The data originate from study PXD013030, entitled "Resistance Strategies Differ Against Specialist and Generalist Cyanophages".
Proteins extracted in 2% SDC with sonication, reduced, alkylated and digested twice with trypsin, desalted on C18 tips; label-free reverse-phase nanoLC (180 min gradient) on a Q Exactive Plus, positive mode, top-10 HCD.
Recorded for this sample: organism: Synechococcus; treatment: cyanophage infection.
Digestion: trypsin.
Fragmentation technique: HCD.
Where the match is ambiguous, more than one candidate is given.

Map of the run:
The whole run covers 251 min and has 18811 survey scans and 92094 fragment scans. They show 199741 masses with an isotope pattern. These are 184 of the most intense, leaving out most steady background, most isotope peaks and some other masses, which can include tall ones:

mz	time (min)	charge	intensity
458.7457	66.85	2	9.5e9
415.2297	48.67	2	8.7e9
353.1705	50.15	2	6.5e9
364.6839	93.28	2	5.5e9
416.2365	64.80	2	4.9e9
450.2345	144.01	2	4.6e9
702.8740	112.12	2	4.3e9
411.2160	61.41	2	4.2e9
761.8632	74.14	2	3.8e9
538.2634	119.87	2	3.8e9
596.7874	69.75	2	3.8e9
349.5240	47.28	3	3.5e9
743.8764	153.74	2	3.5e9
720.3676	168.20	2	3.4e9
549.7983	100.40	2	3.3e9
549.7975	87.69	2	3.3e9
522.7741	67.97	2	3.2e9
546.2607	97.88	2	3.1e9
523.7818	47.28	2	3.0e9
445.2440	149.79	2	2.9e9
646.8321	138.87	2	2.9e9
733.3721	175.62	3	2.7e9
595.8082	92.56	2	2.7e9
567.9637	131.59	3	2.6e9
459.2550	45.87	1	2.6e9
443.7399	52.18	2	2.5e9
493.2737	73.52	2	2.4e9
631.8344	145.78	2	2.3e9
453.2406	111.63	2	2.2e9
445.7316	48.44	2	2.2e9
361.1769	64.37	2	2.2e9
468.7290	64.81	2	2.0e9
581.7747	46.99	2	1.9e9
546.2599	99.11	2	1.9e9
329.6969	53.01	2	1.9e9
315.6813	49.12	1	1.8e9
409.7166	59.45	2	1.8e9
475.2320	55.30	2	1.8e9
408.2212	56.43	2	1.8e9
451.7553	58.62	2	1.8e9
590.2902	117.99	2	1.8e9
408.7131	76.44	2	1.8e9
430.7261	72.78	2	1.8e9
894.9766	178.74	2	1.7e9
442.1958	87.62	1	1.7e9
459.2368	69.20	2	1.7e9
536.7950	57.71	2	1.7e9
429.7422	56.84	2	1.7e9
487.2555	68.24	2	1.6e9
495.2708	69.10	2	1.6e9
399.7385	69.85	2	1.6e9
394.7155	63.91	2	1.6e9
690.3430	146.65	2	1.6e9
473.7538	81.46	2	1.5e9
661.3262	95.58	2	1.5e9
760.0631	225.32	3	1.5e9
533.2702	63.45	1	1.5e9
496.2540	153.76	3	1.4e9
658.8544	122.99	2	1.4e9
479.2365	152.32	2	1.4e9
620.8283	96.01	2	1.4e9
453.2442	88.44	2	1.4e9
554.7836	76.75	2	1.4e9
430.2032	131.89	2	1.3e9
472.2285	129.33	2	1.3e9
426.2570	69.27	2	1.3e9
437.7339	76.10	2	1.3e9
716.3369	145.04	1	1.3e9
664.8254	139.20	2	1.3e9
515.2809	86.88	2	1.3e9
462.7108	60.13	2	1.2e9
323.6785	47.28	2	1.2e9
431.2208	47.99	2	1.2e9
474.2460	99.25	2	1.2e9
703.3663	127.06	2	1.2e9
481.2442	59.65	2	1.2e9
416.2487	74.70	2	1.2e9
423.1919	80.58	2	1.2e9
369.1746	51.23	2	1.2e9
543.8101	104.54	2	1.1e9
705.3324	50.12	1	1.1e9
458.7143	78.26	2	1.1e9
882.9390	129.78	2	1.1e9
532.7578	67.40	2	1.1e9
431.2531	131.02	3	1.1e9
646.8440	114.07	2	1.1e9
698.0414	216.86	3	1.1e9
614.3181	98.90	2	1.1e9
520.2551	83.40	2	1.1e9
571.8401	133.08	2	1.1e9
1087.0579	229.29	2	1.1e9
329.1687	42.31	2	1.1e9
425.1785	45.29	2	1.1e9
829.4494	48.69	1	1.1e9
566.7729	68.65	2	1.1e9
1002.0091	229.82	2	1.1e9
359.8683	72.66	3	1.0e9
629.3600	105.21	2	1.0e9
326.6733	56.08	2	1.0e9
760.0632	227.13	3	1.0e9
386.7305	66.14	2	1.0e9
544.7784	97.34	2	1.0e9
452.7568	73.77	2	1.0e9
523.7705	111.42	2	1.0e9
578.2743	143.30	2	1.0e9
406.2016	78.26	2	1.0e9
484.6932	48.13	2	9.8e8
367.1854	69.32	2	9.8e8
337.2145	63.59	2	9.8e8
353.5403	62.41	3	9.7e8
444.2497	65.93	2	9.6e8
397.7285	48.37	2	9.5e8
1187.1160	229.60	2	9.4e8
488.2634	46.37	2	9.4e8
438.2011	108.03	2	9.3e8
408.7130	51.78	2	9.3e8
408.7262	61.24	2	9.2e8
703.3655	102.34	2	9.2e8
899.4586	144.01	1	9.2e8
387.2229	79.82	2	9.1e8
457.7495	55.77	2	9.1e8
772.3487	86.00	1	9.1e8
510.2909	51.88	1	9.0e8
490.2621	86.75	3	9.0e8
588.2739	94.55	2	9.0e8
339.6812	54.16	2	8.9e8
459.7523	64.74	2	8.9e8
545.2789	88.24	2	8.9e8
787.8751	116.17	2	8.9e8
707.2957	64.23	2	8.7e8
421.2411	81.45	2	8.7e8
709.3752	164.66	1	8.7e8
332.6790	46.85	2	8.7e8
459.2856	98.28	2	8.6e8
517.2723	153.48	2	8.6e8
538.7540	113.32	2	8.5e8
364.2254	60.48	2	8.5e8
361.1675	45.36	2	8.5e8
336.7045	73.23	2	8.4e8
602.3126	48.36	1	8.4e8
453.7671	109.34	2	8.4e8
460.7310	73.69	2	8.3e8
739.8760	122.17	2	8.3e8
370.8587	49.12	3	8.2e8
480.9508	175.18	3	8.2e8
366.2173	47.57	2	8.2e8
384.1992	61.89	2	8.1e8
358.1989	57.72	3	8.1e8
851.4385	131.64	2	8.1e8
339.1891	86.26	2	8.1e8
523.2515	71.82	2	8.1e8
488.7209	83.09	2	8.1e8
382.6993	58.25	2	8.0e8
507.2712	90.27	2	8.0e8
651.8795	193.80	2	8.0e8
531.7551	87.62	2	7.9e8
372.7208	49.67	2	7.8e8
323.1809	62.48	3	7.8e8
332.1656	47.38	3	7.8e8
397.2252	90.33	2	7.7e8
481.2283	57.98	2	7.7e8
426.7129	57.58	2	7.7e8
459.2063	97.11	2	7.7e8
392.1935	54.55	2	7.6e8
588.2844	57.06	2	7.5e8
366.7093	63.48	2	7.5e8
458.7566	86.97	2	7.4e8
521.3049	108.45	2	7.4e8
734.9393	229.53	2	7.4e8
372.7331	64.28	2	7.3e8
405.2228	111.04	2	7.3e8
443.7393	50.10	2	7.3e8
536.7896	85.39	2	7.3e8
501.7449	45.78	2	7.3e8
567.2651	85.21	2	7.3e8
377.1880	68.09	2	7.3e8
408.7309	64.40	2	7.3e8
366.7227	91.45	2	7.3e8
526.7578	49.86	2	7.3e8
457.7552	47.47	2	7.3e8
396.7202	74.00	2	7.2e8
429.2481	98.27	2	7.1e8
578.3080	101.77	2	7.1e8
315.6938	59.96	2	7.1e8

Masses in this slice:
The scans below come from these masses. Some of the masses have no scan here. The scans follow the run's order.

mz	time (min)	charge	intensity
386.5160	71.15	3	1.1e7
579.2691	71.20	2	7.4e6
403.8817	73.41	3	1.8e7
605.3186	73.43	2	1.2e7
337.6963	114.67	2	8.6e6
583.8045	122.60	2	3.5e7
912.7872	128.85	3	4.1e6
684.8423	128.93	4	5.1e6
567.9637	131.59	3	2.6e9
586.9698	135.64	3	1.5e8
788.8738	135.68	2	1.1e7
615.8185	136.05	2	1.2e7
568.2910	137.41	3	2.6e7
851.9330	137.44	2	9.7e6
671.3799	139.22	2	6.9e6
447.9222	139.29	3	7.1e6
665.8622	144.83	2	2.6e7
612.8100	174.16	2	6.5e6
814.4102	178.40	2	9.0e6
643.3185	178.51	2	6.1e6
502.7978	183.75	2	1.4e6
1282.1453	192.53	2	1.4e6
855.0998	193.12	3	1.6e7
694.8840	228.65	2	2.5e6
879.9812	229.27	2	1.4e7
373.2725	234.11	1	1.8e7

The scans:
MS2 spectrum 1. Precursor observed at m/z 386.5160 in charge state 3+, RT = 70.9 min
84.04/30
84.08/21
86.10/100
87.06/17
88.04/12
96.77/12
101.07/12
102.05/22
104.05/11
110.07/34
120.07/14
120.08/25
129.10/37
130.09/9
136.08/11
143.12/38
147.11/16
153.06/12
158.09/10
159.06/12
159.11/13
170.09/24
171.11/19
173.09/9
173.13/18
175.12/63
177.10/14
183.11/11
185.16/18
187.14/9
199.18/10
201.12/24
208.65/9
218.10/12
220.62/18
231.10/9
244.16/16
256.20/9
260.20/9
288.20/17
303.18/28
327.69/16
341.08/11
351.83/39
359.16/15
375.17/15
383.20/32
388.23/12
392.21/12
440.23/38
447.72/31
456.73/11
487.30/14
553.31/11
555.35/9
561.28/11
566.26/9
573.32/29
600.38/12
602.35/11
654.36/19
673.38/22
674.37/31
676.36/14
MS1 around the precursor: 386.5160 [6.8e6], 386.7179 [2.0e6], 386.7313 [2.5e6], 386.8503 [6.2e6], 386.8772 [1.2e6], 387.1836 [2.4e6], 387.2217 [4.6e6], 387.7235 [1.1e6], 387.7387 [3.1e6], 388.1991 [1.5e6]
Interpreted peaks: {"y1 +R": 175.12, "y2 +Q": 303.18, "y3 +H": 440.23, "y3 2+": 220.62, "y4 +L": 553.31, "y5 +T": 654.36, "y5 2+": 327.69, "y6 2+ +E": 392.21, "y7 2+ +E": 456.73, "y1-NH3": 158.09, "y6-H2O 2+": 383.20, "y7-H2O 2+": 447.72, "a1": 87.06, "a2": 218.10, "Imm-E-H2O": 84.04, "Imm-L/I": 86.10, "Imm-Q": 101.07, "Imm-E": 102.05, "Imm-M": 104.05, "Imm-H": 110.07}
Proposed peptide: NMEETLHQR
Est. probability: 99%

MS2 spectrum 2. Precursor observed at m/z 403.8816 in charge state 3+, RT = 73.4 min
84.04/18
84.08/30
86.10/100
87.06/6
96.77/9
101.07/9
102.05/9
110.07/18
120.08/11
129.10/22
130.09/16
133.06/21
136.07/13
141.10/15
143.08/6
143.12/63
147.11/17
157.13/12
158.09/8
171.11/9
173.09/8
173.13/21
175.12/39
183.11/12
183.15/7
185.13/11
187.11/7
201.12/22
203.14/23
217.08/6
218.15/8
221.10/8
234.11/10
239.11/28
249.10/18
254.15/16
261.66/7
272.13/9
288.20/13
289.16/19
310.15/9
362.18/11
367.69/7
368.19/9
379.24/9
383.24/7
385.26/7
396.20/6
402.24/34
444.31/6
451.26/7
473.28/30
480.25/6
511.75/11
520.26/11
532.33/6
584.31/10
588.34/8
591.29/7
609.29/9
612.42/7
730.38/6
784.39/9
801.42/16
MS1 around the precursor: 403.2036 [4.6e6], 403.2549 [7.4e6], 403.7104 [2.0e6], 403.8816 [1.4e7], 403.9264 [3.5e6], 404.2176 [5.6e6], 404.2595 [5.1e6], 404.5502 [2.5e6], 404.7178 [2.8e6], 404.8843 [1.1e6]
Interpreted peaks: {"y1 +R": 175.12, "y2 +N": 289.16, "y3 +L": 402.24, "y4 +A": 473.28, "y6 +EQ": 730.38, "y7 +A": 801.42, "y9 2+ +TH": 520.26, "b2 +GL": 171.11, "b5 +THA": 480.25, "b6 +E": 609.29, "y1-NH3": 158.09, "y2-NH3": 272.13, "y5-NH3": 584.31, "y7-NH3": 784.39, "y9-NH3 2+": 511.75, "b3-H2O": 254.15, "b6-H2O": 591.29, "a2": 143.12, "AL-CO internal": 157.13, "AL internal": 185.13, "TH-H2O internal": 221.10, "TH internal": 239.11, "THA internal": 310.15, "Imm-E-H2O": 84.04, "Imm-L/I": 86.10, "Imm-N": 87.06, "Imm-Q": 101.07, "Imm-E": 102.05, "Imm-H": 110.07}
Proposed peptide: GLTHAEQALNR
Est. probability: 99%

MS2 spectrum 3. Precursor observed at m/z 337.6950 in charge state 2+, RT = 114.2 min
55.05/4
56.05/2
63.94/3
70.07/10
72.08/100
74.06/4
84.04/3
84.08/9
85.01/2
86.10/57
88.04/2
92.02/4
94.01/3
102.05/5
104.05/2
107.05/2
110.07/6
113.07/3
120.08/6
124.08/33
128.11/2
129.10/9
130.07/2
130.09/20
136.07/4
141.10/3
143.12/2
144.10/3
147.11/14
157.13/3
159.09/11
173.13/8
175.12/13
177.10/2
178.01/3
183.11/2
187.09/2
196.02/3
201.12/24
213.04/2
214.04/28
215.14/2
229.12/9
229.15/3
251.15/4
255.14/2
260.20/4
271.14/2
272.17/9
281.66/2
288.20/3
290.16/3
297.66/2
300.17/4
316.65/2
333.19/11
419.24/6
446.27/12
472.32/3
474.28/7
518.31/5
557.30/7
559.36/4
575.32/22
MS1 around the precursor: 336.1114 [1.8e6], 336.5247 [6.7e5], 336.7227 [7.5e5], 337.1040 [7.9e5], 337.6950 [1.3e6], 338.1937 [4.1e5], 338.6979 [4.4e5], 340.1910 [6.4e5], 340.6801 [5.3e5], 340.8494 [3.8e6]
Interpreted peaks: no assignments
Proposed peptide: none found

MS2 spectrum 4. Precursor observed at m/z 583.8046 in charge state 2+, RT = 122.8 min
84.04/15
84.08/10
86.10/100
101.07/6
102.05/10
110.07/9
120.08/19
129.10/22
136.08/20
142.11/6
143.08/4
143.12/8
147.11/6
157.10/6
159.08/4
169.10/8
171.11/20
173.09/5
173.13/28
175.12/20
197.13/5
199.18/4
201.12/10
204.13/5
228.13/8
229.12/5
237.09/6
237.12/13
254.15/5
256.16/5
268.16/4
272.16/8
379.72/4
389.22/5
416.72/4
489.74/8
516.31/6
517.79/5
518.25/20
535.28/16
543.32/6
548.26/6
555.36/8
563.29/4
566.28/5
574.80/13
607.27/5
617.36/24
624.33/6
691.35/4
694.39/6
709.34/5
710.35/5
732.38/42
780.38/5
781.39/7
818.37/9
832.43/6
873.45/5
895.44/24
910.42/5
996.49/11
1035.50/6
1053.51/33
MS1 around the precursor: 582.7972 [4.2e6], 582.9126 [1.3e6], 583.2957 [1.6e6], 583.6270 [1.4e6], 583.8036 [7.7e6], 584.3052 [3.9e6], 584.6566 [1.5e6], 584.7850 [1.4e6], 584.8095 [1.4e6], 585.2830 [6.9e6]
Interpreted peaks: {"y1 +R": 175.12, "y4 +ELV": 516.31, "y5 +T": 617.36, "y6 +D": 732.38, "y7 +Y": 895.44, "y8 +T": 996.49, "y9 +G": 1053.51, "b2 +IG": 171.11, "b3 +T": 272.16, "y8-H2O 2+": 489.74, "y9-H2O": 1035.50, "y9-H2O 2+": 518.25, "b3-H2O": 254.15, "a2": 143.12, "prec-H2O 2+": 574.80, "GT internal": 159.08, "Imm-E-H2O": 84.04, "Imm-L/I": 86.10, "Imm-E": 102.05, "Imm-Y": 136.08}
Proposed peptide: IGTYDTELVR
Est. probability: 99%

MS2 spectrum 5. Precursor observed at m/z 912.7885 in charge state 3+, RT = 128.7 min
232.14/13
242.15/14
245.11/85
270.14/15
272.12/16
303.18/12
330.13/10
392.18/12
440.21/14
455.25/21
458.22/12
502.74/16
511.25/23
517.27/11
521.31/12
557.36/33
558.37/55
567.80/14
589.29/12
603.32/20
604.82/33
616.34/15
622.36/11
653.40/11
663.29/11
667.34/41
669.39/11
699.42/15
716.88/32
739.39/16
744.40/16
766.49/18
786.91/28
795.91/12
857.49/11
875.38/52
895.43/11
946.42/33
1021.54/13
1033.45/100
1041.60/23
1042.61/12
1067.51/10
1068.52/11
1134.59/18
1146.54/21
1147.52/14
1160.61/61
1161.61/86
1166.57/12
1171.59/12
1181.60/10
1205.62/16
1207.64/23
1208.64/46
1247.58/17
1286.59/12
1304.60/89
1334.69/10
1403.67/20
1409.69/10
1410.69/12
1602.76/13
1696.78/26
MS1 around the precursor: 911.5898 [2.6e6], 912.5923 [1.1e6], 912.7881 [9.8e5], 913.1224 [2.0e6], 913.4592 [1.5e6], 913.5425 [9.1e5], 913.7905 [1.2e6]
Interpreted peaks: {"y2 +GR": 232.14, "y5 +EEV": 589.29, "y8 +GND": 875.38, "y9 +A": 946.42, "y10 +S": 1033.45, "y11 +I": 1146.54, "y12 +T": 1247.58, "y13 +G": 1304.60, "y14 +V": 1403.67, "y16 +AQ": 1602.76, "b10 2+": 511.25, "b11 +I": 1134.59, "b11 2+": 567.80, "b12 +A": 1205.62, "b12 2+": 603.32, "b13 2+ +Q": 667.34, "b14 2+ +V": 716.88, "b16 2+ +GT": 795.91, "y13-H2O": 1286.59, "b10-NH3 2+": 502.74, "b16-H2O 2+": 786.91}
Proposed peptide: HAKPISDSNAIAQVGTISAGNDEEVGR
Est. probability: 90%

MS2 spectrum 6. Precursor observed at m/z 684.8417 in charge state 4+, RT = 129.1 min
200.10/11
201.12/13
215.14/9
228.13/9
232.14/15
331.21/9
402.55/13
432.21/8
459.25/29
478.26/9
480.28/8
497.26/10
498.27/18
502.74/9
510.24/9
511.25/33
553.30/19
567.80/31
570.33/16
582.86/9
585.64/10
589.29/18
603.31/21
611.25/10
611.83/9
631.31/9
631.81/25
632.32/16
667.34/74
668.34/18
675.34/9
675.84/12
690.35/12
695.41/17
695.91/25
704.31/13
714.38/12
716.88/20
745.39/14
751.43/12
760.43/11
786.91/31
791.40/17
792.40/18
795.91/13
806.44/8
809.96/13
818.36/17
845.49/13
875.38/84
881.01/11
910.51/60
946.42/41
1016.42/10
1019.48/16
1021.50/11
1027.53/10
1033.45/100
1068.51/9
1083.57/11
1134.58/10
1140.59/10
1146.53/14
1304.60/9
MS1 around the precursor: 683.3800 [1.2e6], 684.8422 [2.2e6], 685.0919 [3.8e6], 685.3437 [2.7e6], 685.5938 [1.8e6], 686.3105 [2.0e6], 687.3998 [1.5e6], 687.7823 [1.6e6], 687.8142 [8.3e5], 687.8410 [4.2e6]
Same neutral mass as scan 5, in a different charge state and at about the same time. Recurring here: scan 5's b16 2+, y2, y5, y8, y9, y10, y11 and y13.
Interpreted peaks: {"y2 +GR": 232.14, "y3 +V": 331.21, "y5 +EE": 589.29, "y6 +D": 704.31, "y7 +N": 818.36, "y8 +G": 875.38, "y9 +A": 946.42, "y10 +S": 1033.45, "y11 +I": 1146.53, "y13 +GT": 1304.60, "b10": 1021.50, "b10 2+": 511.25, "b11 +I": 1134.58, "b11 2+": 567.80, "b12 2+ +A": 603.31, "b12 3+": 402.55, "b13 2+ +Q": 667.34, "b14 2+ +V": 716.88, "b14 3+": 478.26, "b15 2+ +G": 745.39, "b15 3+": 497.26, "b16 2+ +T": 795.91, "y10-NH3": 1016.42, "b10-NH3 2+": 502.74, "b16-H2O 2+": 786.91, "AQ internal": 200.10, "IS internal": 201.12, "TI internal": 215.14, "QV internal": 228.13}
Proposed peptide: HAKPISDSNAIAQVGTISAGNDEEVGR
Est. probability: 99%

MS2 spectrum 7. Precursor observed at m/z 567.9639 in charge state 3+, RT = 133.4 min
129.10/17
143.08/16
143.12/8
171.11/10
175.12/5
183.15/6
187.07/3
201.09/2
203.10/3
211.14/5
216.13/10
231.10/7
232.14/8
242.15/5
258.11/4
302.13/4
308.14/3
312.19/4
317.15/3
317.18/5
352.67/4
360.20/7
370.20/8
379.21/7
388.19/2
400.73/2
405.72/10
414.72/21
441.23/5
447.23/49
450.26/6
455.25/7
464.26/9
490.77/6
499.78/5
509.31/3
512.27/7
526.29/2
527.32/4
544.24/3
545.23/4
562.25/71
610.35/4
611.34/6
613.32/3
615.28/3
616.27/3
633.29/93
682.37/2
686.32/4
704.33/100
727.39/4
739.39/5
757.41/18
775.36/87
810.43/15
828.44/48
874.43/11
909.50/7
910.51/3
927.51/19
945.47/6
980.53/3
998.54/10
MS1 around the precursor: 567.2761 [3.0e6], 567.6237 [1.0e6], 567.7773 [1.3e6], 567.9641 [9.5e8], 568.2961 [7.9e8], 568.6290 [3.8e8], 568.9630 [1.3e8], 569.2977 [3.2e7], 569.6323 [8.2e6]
Interpreted peaks: {"y1 +R": 175.12, "y2 +G": 232.14, "y3 +Q": 360.20, "y4 +S": 447.23, "y5 +D": 562.25, "y6 +A": 633.29, "y6 2+": 317.15, "y7 +A": 704.33, "y7 2+": 352.67, "y8 +A": 775.36, "y8 2+": 388.19, "y9 +V": 874.43, "y10 +A": 945.47, "b2 +SK": 216.13, "b3 +T": 317.18, "b5 +PL": 527.32, "b7 +TE": 757.41, "b7 2+": 379.21, "b8 +A": 828.44, "b8 2+": 414.72, "b9 +V": 927.51, "b9 2+": 464.26, "b10 +A": 998.54, "b10 2+": 499.78, "y5-H2O": 544.24, "y5-NH3": 545.23, "y6-H2O": 615.28, "y6-NH3": 616.27, "y6-H2O 2+": 308.14, "y7-H2O": 686.32, "b5-H2O": 509.31, "b6-H2O": 610.35, "b6-NH3": 611.34, "b7-H2O": 739.39, "b7-H2O 2+": 370.20, "b8-H2O": 810.43, "b8-H2O 2+": 405.72, "b9-H2O": 909.50, "b9-H2O 2+": 455.25, "b10-H2O": 980.53, "b10-H2O 2+": 490.77, "b11-H2O 2+": 526.29, "AA internal": 143.08, "AV-CO internal": 143.12, "AV internal": 171.11, "PL-CO internal": 183.15, "AD internal": 187.07, "EA internal": 201.09, "TE-CO internal": 203.10, "PL internal": 211.14, "TE internal": 231.10, "AVA internal": 242.15, "AAD internal": 258.11, "TEA internal": 302.13, "TPL internal": 312.19, "PLTE internal": 441.23, "PLTEA internal": 512.27}
Proposed peptide: SKTPLTEAVAAADSQGR
Est. probability: 98%

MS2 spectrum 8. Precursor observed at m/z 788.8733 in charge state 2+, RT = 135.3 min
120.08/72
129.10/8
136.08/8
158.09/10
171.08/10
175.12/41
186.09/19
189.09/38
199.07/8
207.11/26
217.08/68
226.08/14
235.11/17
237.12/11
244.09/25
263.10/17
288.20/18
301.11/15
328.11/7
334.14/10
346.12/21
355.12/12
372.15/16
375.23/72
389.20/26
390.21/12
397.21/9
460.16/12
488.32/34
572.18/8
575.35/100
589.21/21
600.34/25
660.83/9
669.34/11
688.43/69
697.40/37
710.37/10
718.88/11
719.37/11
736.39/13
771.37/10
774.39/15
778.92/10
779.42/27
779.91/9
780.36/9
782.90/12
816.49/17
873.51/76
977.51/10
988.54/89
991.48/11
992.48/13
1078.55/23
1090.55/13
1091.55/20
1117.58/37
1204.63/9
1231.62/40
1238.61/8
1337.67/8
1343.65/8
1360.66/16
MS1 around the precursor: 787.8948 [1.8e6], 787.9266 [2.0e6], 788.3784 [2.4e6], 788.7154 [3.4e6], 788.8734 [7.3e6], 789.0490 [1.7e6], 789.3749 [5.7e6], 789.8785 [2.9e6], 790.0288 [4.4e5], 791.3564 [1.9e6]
Interpreted peaks: {"y1 +R": 175.12, "y5": 575.35, "y6 +L": 688.43, "y7 +Q": 816.49, "y8 +G": 873.51, "y9 +D": 988.54, "y10 +E": 1117.58, "y11 +N": 1231.62, "y12 +E": 1360.66, "b2 +SE": 217.08, "b3 +E": 346.12, "b4 +N": 460.16, "b5 +E": 589.21, "y1-NH3": 158.09, "b2-H2O": 199.07, "b3-H2O": 328.11, "b5-NH3": 572.18, "a2": 189.09, "prec-NH3 2+": 780.36, "GQ internal": 186.09, "EN-H2O internal": 226.08, "EN internal": 244.09, "DGQ internal": 301.11}
Proposed peptide: SEENEDGQLTLSVR
Est. probability: 99%

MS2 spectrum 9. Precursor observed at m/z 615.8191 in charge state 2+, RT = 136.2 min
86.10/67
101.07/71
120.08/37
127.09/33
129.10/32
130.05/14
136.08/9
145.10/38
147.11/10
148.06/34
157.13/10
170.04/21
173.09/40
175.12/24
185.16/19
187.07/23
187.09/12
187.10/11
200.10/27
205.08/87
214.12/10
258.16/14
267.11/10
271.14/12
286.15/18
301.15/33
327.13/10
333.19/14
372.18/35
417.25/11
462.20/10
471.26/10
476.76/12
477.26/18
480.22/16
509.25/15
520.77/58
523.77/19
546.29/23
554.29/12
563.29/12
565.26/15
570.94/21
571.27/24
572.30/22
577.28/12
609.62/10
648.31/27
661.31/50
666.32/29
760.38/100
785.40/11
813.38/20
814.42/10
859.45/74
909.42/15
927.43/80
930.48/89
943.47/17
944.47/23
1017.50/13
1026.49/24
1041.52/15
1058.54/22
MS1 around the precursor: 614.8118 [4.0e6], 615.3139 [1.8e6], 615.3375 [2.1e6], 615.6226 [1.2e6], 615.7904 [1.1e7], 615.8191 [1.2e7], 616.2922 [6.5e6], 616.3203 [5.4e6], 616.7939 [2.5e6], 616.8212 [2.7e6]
Interpreted peaks: {"y1 +R": 175.12, "y3 +LE": 417.25, "y6 +IDD": 760.38, "y7 +V": 859.45, "y8 +A": 930.48, "y9 +Q": 1058.54, "b2 +TA": 173.09, "b3 +Q": 301.15, "b4 +A": 372.18, "b5 +V": 471.26, "y2-H2O": 286.15, "y9-NH3": 1041.52, "y9-H2O 2+": 520.77, "a2": 145.10, "AQA internal": 271.14, "Imm-L/I": 86.10, "Imm-Q": 101.07}
Proposed peptide: TAQAVIDDLER
Est. probability: 99%

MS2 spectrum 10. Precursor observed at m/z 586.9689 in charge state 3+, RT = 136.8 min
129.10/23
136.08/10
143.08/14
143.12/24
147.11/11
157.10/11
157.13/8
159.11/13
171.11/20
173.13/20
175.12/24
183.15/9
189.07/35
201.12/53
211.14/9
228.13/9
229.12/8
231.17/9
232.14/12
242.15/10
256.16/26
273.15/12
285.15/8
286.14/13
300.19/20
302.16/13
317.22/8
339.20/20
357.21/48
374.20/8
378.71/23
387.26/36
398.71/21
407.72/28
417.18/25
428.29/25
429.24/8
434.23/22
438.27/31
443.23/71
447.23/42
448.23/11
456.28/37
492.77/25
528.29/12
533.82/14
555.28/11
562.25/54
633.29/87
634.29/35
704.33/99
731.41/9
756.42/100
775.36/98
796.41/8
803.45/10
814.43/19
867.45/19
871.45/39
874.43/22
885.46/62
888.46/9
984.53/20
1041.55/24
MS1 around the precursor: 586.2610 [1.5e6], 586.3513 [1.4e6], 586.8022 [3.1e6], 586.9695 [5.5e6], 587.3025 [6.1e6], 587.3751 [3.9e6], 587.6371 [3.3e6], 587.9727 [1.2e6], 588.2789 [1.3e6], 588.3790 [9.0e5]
Relative to scan 7, the neutral mass is about 57.01 Da heavier. Recurring here: scan 7's y1, y2, y4, y5, y6, y7, y8 and y9. Shifted by that mass, divided by the ion's charge: scan 7's b2 to 273.15, b3 to 374.20, b7 to 814.43, b7 2+ to 407.72, b8 to 885.46.
Interpreted peaks: {"y1 +R": 175.12, "y2 +G": 232.14, "y4 +SQ": 447.23, "y5 +D": 562.25, "y6 +A": 633.29, "y7 +A": 704.33, "y8 +A": 775.36, "y9 +V": 874.43, "b2 +SK[Carbamidomethyl]": 273.15, "b3 +T": 374.20, "b7": 814.43, "b7 2+": 407.72, "b8 +A": 885.46, "b8 2+": 443.23, "b9 +V": 984.53, "b9 2+": 492.77, "b10 2+ +A": 528.29, "b7-H2O": 796.41, "b7-H2O 2+": 398.71, "b8-H2O": 867.45, "b8-H2O 2+": 434.23, "AA internal": 143.08, "AV-CO internal": 143.12, "AV internal": 171.11, "PL-CO internal": 183.15, "PL internal": 211.14, "AVA internal": 242.15}
Proposed peptide: SK[Carbamidomethyl]TPLTEAVAAADSQGR
Est. probability: 60%
Not ruled out: [Carbamidomethyl]-SKTPLTEAVAAADSQGR (15%); other (25%)
Localization is not certain.

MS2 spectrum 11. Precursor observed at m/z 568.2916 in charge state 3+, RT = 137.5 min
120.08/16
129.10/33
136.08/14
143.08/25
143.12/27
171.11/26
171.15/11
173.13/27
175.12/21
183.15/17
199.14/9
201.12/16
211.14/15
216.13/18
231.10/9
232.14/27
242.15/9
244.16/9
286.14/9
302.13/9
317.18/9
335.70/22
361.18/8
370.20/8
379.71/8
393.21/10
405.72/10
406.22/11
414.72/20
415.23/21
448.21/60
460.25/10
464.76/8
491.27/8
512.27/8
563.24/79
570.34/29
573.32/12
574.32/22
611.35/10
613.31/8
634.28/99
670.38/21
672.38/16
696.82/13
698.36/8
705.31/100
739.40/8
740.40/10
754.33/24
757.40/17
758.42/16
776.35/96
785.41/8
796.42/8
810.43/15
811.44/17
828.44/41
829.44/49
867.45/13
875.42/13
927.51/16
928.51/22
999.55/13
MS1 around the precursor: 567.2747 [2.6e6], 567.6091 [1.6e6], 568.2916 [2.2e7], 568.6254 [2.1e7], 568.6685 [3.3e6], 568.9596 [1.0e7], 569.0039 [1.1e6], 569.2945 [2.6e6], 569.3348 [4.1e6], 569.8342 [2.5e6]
Compared with scan 7, the neutral mass is about 0.98 Da heavier. The peaks in common include scan 7's b2, b3, b7, b8, b8 2+, b9, y1 and y2. Moved by the same mass: that scan's y3 to 361.18, y4 to 448.21, y5 to 563.24, y6 to 634.28, y7 to 705.31.
Interpreted peaks: {"y1 +R": 175.12, "y2 +G": 232.14, "y3 +Q[Deamidated]": 361.18, "y4 +S": 448.21, "y5 +D": 563.24, "y6 +A": 634.28, "y7 +A": 705.31, "y8 +A": 776.35, "y9 +V": 875.42, "b2 +SK": 216.13, "b3 +T": 317.18, "b7": 757.40, "b8 +A": 828.44, "b8 2+": 414.72, "b9 +V": 927.51, "b7-H2O": 739.40, "b7-H2O 2+": 370.20, "b8-H2O": 810.43, "b8-H2O 2+": 405.72, "AA internal": 143.08, "AV-CO internal": 143.12, "AV internal": 171.11, "PL-CO internal": 183.15, "PL internal": 211.14, "TE internal": 231.10, "AVA internal": 242.15, "TEA internal": 302.13, "PLTEA internal": 512.27, "b8 2+ isotope": 415.23}
Proposed peptide: SKTPLTEAVAAADSQ[Deamidated]GR
Est. probability: 99%

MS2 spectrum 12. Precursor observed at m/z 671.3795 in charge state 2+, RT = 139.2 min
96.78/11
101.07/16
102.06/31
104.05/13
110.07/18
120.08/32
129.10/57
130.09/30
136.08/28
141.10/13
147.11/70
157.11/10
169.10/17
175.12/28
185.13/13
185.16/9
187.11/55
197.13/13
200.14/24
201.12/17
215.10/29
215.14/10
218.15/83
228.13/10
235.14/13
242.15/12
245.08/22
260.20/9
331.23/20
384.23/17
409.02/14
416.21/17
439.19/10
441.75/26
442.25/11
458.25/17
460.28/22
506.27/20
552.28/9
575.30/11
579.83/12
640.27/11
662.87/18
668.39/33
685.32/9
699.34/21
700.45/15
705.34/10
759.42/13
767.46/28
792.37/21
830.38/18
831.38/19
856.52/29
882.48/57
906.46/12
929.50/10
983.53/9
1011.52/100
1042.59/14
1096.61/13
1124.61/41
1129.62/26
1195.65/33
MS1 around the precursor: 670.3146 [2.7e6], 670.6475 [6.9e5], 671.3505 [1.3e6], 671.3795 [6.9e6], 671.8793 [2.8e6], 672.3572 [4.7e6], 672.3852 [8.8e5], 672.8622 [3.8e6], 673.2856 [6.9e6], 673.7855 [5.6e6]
Interpreted peaks: {"y1 +K": 147.11, "y2 +A": 218.15, "y3 +I": 331.23, "y4 +E": 460.28, "y5 +D": 575.30, "b4": 458.25, "b6 +PI": 668.39, "b7 +V": 767.46, "b7 2+": 384.23, "b8 +D": 882.48, "b8 2+": 441.75, "b9 +E": 1011.52, "b9 2+": 506.27, "b10 +I": 1124.61, "b11 +A": 1195.65, "y1-H2O": 129.10, "y1-NH3": 130.09, "y2-H2O": 200.14, "y2-NH3": 201.12, "a9": 983.53, "a10": 1096.61, "prec-NH3 2+": 662.87, "AP-CO internal": 141.10, "AP internal": 169.10, "IA internal": 185.13, "VD-CO internal": 187.11, "VD internal": 215.10, "DE internal": 245.08, "Imm-E": 102.06, "Imm-M": 104.05}
Proposed peptide: RMVAPIVDEIAK
Est. probability: 99%

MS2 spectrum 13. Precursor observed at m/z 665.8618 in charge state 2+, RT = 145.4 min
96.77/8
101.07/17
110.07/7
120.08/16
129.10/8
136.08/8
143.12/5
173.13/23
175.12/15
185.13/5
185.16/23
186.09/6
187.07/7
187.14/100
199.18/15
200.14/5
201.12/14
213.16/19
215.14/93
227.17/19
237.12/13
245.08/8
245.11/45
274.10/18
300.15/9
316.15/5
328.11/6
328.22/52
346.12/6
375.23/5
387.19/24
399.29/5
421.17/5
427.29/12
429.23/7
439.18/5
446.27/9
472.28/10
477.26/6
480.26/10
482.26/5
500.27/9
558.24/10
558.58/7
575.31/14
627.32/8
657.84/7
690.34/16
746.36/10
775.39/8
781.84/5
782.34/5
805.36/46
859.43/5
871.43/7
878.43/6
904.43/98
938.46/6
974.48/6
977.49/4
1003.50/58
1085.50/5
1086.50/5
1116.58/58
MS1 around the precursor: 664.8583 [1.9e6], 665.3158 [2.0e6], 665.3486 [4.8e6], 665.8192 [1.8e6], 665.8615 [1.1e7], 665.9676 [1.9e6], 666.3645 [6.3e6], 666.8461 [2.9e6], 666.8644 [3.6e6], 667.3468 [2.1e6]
Interpreted peaks: {"y1 +R": 175.12, "y3 +SI": 375.23, "y4 +A": 446.27, "y5 +E": 575.31, "y6 +D": 690.34, "y7 +D": 805.36, "y8 +V": 904.43, "y9 +V": 1003.50, "y10 +L": 1116.58, "b2 +TI": 215.14, "b3 +L": 328.22, "b4 +V": 427.29, "a2": 187.14, "a4": 399.29, "SI-CO internal": 173.13, "LV-CO internal": 185.16, "IL-CO internal": 199.18, "SI internal": 201.12, "LV internal": 213.16, "IL internal": 227.17, "DE internal": 245.08}
Proposed peptide: TILVVDDEASIR
Est. probability: 99%

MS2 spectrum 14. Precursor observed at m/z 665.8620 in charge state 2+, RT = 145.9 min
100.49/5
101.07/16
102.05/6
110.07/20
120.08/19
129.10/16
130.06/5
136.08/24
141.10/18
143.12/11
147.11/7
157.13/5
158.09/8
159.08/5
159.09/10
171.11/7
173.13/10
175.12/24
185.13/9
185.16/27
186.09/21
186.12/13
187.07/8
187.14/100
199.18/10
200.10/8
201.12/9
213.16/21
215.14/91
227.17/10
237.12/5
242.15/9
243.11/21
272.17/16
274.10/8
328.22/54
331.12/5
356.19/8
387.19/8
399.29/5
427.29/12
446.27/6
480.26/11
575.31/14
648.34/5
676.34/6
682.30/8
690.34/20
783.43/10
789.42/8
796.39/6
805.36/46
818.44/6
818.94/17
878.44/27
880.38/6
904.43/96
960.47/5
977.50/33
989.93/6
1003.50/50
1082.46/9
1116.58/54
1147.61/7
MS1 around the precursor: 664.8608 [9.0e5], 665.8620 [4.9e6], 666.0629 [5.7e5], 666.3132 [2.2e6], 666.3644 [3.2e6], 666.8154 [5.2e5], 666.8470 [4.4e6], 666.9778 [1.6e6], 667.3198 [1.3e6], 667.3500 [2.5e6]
Same precursor as scan 13. The peaks in common include scan 13's y1, y4, y5, y6, y7, y8, y9 and y10.
Interpreted peaks: {"y1 +R": 175.12, "y4 +ASI": 446.27, "y5 +E": 575.31, "y6 +D": 690.34, "y7 +D": 805.36, "y8 +V": 904.43, "y9 +V": 1003.50, "y10 +L": 1116.58, "b2 +TI": 215.14, "b3 +L": 328.22, "b4 +V": 427.29, "y1-NH3": 158.09, "a2": 187.14, "a4": 399.29, "AS internal": 159.08, "SI-CO internal": 173.13, "LV-CO internal": 185.16, "IL-CO internal": 199.18, "SI internal": 201.12, "LV internal": 213.16, "IL internal": 227.17, "Imm-E": 102.05}
Proposed peptide: TILVVDDEASIR
Est. probability: 99%

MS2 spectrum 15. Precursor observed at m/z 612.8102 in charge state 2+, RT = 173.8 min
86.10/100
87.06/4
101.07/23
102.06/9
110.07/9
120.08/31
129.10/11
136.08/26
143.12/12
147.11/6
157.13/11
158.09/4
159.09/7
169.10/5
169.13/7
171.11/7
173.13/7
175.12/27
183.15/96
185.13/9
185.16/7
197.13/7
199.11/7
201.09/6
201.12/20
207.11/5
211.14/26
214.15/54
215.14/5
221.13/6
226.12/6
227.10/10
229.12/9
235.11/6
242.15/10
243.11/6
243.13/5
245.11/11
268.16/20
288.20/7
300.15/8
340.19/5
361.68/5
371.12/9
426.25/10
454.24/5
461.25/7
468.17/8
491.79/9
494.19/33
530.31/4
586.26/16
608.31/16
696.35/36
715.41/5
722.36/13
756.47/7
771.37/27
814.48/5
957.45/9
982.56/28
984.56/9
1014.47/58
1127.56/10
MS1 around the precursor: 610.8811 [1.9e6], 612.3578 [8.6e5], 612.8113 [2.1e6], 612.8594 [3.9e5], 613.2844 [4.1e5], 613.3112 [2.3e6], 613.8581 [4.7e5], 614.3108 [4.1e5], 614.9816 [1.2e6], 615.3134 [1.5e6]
Interpreted peaks: {"y1 +R": 175.12, "y4 +TQG": 461.25, "y5 +F": 608.31, "y6 +Y": 771.37, "y7 +W": 957.45, "y8 +G": 1014.47, "y9 +I": 1127.56, "b2 +PI": 211.14, "b3 +G": 268.16, "b4 +W": 454.24, "y1-NH3": 158.09, "a2": 183.15, "a4": 426.25, "IG-CO internal": 143.12, "IG internal": 171.11, "Imm-L/I": 86.10, "Imm-Q": 101.07, "Imm-F": 120.08, "Imm-Y": 136.08, "Imm-W": 159.09}
Proposed peptide: PIGWYFTQGR
Est. probability: 99%

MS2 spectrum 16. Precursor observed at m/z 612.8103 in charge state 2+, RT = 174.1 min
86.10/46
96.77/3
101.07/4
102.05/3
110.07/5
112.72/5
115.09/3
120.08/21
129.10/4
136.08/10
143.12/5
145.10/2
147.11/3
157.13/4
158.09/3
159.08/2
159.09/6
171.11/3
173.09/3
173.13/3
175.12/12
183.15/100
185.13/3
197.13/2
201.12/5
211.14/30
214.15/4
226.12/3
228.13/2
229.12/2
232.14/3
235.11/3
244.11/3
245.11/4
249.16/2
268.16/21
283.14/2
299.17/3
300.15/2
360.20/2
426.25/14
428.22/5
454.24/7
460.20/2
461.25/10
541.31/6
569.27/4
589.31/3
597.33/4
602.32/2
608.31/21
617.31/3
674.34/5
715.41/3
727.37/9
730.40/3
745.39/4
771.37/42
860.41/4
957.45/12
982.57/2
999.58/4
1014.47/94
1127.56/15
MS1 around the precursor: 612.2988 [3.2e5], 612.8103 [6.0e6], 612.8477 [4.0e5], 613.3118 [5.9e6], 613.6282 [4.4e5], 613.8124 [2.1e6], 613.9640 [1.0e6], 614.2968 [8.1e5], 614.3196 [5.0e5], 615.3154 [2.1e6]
Same precursor as scan 15 and at about the same time. Shared peaks include scan 15's b4, y1, y4, y5, y6, y7, y8 and y9.
Interpreted peaks: {"y1 +R": 175.12, "y2 +G": 232.14, "y3 +Q": 360.20, "y4 +T": 461.25, "y5 +F": 608.31, "y6 +Y": 771.37, "y7 +W": 957.45, "y8 +G": 1014.47, "y9 +I": 1127.56, "b2 +PI": 211.14, "b3 +G": 268.16, "b4 +W": 454.24, "y1-NH3": 158.09, "a2": 183.15, "a4": 426.25, "IG-CO internal": 143.12, "IG internal": 171.11, "GW internal": 244.11, "Imm-L/I": 86.10, "Imm-Q": 101.07, "Imm-F": 120.08, "Imm-Y": 136.08, "Imm-W": 159.09}
Proposed peptide: PIGWYFTQGR
Est. probability: 99%

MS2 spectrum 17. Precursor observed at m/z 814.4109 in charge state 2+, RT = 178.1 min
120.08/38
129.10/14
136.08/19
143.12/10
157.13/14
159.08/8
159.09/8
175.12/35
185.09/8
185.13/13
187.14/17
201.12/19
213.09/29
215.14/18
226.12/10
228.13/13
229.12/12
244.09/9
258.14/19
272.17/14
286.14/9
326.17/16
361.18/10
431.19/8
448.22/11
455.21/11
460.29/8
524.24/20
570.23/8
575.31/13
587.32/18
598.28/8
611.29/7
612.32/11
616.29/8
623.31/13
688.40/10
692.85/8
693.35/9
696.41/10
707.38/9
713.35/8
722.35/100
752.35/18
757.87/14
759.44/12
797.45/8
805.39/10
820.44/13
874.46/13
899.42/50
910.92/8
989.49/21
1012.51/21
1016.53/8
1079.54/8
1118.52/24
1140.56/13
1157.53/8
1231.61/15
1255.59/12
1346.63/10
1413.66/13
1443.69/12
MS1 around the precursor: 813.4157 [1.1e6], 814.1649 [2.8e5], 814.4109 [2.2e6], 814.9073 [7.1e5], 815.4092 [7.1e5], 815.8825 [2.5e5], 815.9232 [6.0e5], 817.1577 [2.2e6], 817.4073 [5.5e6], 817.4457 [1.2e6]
Interpreted peaks: {"y1 +R": 175.12, "y4 +TIA": 460.29, "y5 +D": 575.31, "y6 +I": 688.40, "y7 +A": 759.44, "y8 +D": 874.46, "y9 +D": 989.49, "y10 +E": 1118.52, "y11 +L": 1231.61, "y12 +D": 1346.63, "y13 +P": 1443.69, "y13 2+": 722.35, "y14 2+ +A": 757.87, "b2 +IA": 185.13, "y13-H2O 2+": 713.35, "a2": 157.13, "prec-H2O 2+": 805.39, "PDL internal": 326.17, "PDLE internal": 455.21}
Proposed peptide: IAPDLEDDAIDTIAR
Est. probability: 99%

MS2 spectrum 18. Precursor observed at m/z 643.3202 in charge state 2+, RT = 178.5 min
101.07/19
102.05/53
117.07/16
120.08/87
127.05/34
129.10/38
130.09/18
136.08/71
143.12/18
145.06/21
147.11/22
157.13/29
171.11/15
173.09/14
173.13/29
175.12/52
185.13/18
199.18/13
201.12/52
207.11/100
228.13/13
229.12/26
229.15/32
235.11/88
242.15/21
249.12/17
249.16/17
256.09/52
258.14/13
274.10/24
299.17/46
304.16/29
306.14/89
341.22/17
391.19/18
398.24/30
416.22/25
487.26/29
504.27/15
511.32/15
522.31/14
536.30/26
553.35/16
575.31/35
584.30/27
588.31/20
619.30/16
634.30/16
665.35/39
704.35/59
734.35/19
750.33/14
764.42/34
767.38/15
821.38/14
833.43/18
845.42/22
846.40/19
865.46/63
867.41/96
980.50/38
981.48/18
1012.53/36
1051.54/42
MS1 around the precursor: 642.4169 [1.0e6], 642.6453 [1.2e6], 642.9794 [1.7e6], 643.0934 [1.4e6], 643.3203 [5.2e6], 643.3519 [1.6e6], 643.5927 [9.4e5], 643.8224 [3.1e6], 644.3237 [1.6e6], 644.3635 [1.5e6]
Interpreted peaks: {"y1 +K": 147.11, "y4 +FLQ[Deamidated]": 536.30, "y5 +E": 665.35, "y6 +V": 764.42, "y7 +T": 865.46, "y8 +F": 1012.53, "b2 +GS": 145.06, "b3 +E": 274.10, "b7": 750.33, "y1-H2O": 129.10, "y1-NH3": 130.09, "y2-H2O": 258.14, "b2-H2O": 127.05, "b3-H2O": 256.09, "a2": 117.07, "prec-H2O 2+": 634.30, "Imm-E": 102.05, "Imm-F": 120.08}
Proposed peptide: GSEFTVEFLQ[Deamidated]K
Est. probability: 98%

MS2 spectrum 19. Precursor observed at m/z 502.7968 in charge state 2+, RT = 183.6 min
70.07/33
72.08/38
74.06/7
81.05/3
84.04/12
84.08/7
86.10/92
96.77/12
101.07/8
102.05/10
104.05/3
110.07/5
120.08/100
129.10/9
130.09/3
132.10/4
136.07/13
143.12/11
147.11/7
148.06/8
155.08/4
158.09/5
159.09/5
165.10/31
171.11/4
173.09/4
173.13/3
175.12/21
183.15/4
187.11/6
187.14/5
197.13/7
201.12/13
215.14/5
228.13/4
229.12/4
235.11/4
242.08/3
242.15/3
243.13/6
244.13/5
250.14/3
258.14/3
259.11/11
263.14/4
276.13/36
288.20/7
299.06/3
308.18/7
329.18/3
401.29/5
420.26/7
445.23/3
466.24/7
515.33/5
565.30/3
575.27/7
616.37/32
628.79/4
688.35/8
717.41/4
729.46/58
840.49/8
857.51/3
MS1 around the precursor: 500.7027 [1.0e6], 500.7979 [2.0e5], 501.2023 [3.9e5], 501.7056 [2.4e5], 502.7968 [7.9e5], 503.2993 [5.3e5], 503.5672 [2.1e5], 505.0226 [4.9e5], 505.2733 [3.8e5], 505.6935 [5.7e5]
Interpreted peaks: {"y1 +R": 175.12, "y2 +L": 288.20, "y3 +L": 401.29, "y4 +N": 515.33, "y5 +T": 616.37, "y6 +I": 729.46, "y7 +Q": 857.51, "b2 +FQ": 276.13, "y1-NH3": 158.09, "y7-NH3": 840.49, "y7-H2O 2+": 420.26, "b2-NH3": 259.11, "IT-CO internal": 187.14, "IT-H2O internal": 197.13, "IT internal": 215.14, "NL internal": 228.13, "QI internal": 242.15, "ITN internal": 329.18, "Imm-T": 74.06, "Imm-Q-NH3": 84.04, "Imm-L/I": 86.10, "Imm-Q": 101.07, "Imm-F": 120.08}
Proposed peptide: FQITNLLR
Est. probability: 99%

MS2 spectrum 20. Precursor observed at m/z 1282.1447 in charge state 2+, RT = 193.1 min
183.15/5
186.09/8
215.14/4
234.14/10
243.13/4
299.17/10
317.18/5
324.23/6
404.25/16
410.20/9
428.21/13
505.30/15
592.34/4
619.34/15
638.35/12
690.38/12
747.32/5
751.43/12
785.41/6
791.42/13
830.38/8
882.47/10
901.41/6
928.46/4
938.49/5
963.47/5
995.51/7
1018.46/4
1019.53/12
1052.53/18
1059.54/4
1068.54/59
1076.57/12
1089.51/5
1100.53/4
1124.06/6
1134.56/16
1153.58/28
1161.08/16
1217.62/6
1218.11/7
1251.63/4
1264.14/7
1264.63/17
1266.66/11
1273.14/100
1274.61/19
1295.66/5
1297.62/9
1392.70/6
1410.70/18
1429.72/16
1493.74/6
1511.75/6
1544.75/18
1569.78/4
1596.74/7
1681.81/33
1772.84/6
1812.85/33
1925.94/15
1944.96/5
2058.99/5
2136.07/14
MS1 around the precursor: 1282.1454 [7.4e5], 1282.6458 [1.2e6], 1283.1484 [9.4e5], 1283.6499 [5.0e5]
Interpreted peaks: {"y2 +SK": 234.14, "y4 +GL": 404.25, "y5 +T": 505.30, "y6 +N": 619.34, "y7 +A": 690.38, "y8 +T": 791.42, "y9 +F": 938.49, "y10 +G": 995.51, "y11 +G": 1052.53, "y12 +T": 1153.58, "y13 +I": 1266.66, "y14 +Y": 1429.72, "y15 +D": 1544.75, "y16 +H": 1681.81, "y17 +M": 1812.85, "y18 +I": 1925.94, "y18 2+": 963.47, "y20 +PI": 2136.07, "y20 2+": 1068.54, "y22 2+ +GQ": 1161.08, "y23 2+ +L": 1217.62, "b2 +EL": 243.13, "b4 +GQ": 428.21, "b6 +PI": 638.35, "b7 +I": 751.43, "b8 +M": 882.47, "b9 +H": 1019.53, "b10 +D": 1134.56, "b11 +Y": 1297.62, "b12 +I": 1410.70, "b13 +T": 1511.75, "b18": 1944.96, "b19 +N": 2058.99, "y20-H2O 2+": 1059.54, "y21-NH3 2+": 1124.06, "b4-H2O": 410.20, "b12-H2O": 1392.70, "b13-H2O": 1493.74, "a2": 215.14, "prec-H2O 2+": 1273.14, "GQ internal": 186.09, "LGQ internal": 299.17, "PII internal": 324.23}
Proposed peptide: ELGQPIIMHDYITGGFTANTGLSK
Est. probability: 99%

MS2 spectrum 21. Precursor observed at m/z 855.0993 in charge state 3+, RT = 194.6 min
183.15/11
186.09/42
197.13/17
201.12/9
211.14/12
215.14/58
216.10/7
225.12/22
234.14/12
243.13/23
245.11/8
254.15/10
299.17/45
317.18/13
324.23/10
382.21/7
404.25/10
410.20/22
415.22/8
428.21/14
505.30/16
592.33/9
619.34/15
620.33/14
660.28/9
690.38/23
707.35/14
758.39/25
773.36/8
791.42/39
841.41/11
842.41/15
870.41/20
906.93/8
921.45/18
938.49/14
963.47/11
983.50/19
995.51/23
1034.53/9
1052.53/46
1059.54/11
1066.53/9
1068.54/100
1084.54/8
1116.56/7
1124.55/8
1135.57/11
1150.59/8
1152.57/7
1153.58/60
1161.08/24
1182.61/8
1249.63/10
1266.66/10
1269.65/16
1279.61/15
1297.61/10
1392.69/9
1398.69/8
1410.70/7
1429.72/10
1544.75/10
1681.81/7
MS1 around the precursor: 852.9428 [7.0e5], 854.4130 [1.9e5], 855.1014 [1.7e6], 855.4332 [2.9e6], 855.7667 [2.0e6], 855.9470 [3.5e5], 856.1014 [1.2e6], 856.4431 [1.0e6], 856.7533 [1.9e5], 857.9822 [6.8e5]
Same neutral mass as scan 20, in a different charge state. Recurring here: scan 20's y12, y13, y14, y15, y16, y18 2+, y20 2+ and y22 2+.
Interpreted peaks: {"y2 +SK": 234.14, "y4 +GL": 404.25, "y5 +T": 505.30, "y6 +N": 619.34, "y7 +A": 690.38, "y8 +T": 791.42, "y9 +F": 938.49, "y10 +G": 995.51, "y11 +G": 1052.53, "y12 +T": 1153.58, "y13 +I": 1266.66, "y14 +Y": 1429.72, "y15 +D": 1544.75, "y16 +H": 1681.81, "y16 2+": 841.41, "y17 2+ +M": 906.93, "y18 2+ +I": 963.47, "y20 2+ +PI": 1068.54, "y22 2+ +GQ": 1161.08, "b2 +EL": 243.13, "b4 +GQ": 428.21, "b11": 1297.61, "b12 +I": 1410.70, "y12-H2O": 1135.57, "y13-NH3": 1249.63, "y20-H2O 2+": 1059.54, "y22-NH3 2+": 1152.57, "b2-H2O": 225.12, "b4-H2O": 410.20, "b6-H2O": 620.33, "b11-H2O": 1279.61, "b12-H2O": 1392.69, "a2": 215.14, "PI-CO internal": 183.15, "GQ internal": 186.09, "LS internal": 201.12, "PI internal": 211.14, "NT internal": 216.10, "LGQ internal": 299.17, "PII internal": 324.23, "PIIMHD internal": 707.35}
Proposed peptide: ELGQPIIMHDYITGGFTANTGLSK
Est. probability: 99%

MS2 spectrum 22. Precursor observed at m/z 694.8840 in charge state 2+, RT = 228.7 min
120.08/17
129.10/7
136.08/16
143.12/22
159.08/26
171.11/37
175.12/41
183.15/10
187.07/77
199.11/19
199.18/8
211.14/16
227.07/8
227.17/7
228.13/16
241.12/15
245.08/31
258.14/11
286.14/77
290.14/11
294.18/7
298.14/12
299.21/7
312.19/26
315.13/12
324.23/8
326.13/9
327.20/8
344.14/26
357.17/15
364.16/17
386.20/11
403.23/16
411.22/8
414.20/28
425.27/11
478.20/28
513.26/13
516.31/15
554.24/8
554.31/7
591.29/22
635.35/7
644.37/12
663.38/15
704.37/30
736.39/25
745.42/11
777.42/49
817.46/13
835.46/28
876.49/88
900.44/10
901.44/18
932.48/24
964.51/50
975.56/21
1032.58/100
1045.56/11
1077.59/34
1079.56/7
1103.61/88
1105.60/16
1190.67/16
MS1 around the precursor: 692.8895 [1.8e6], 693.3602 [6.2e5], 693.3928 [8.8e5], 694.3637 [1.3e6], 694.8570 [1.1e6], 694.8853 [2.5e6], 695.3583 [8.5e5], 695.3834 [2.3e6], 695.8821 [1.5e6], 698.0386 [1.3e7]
Interpreted peaks: {"y1 +R": 175.12, "y5": 635.35, "y6 +T": 736.39, "y7 +V": 835.46, "y8 +E": 964.51, "y9 +L": 1077.59, "y10 +L": 1190.67, "y11 2+ +P": 644.37, "b2 +TP": 199.11, "b3 +L": 312.19, "b4 +L": 425.27, "b5 +E": 554.31, "y7-H2O": 817.46, "b3-H2O": 294.18, "a2": 171.11, "PLL internal": 324.23, "Imm-F": 120.08}
Proposed peptide: TPLLEVTELFAR
Est. probability: 90%

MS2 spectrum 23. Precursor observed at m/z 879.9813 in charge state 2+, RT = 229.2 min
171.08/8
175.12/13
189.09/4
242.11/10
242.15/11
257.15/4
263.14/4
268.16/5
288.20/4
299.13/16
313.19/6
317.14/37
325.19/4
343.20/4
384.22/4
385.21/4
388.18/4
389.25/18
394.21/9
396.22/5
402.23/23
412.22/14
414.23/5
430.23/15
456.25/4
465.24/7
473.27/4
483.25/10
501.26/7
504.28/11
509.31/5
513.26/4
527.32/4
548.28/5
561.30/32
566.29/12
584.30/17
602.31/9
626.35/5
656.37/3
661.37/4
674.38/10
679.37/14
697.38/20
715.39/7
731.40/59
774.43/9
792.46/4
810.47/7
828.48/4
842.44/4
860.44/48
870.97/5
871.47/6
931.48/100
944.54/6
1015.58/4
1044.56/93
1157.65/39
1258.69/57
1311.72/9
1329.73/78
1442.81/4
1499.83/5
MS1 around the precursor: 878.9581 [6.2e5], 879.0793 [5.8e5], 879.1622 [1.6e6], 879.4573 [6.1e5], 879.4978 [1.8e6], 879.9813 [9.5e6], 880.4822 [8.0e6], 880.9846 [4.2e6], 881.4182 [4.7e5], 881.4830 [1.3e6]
Interpreted peaks: {"y1 +R": 175.12, "y2 +I": 288.20, "y3 +T": 389.25, "y4 +D": 504.28, "y5 +G": 561.30, "y6 +L": 674.38, "y7 +G": 731.40, "y8 +E": 860.44, "y9 +A": 931.48, "y10 +L": 1044.56, "y11 +L": 1157.65, "y12 +T": 1258.69, "y13 +A": 1329.73, "y14 +I": 1442.81, "y15 +G": 1499.83, "b2 +ST": 189.09, "b4 +AG": 317.14, "b5 +I": 430.23, "b6 +A": 501.26, "b7 +T": 602.31, "b8 +L": 715.39, "b9 +L": 828.48, "y6-H2O": 656.37, "y8-H2O": 842.44, "y13-H2O": 1311.72, "b2-H2O": 171.08, "b3-H2O": 242.11, "b4-H2O": 299.13, "b5-H2O": 412.22, "b6-H2O": 483.25, "b7-H2O": 584.30, "b8-H2O": 697.38, "b9-H2O": 810.47, "a5": 402.23, "a6": 473.27, "prec-H2O 2+": 870.97, "prec-NH3 2+": 871.47, "AGI internal": 242.15, "AGIA internal": 313.19}
Proposed peptide: STAGIATLLAEGLGDTIR
Est. probability: 99%

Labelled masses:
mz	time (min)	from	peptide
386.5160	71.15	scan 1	NMEETLHQR
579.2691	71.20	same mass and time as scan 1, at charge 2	NMEETLHQR
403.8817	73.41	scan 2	GLTHAEQALNR
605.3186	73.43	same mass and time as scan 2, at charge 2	GLTHAEQALNR
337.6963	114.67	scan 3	unlabelled
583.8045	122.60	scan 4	IGTYDTELVR
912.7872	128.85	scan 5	HAKPISDSNAIAQVGTISAGNDEEVGR
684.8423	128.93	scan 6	HAKPISDSNAIAQVGTISAGNDEEVGR
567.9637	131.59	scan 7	SKTPLTEAVAAADSQGR
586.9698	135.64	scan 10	SK[Carbamidomethyl]TPLTEAVAAADSQGR (uncertain)
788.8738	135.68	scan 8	SEENEDGQLTLSVR
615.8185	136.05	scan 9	TAQAVIDDLER
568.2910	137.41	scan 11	SKTPLTEAVAAADSQ[Deamidated]GR
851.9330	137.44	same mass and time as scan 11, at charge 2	SKTPLTEAVAAADSQ[Deamidated]GR
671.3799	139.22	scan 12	RMVAPIVDEIAK
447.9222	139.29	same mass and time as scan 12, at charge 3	RMVAPIVDEIAK
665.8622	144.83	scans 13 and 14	TILVVDDEASIR
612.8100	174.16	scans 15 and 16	PIGWYFTQGR
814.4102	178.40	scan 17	IAPDLEDDAIDTIAR
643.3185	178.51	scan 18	GSEFTVEFLQ[Deamidated]K
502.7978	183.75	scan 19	FQITNLLR
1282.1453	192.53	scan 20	ELGQPIIMHDYITGGFTANTGLSK
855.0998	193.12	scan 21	ELGQPIIMHDYITGGFTANTGLSK
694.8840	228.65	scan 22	TPLLEVTELFAR
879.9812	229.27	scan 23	STAGIATLLAEGLGDTIR
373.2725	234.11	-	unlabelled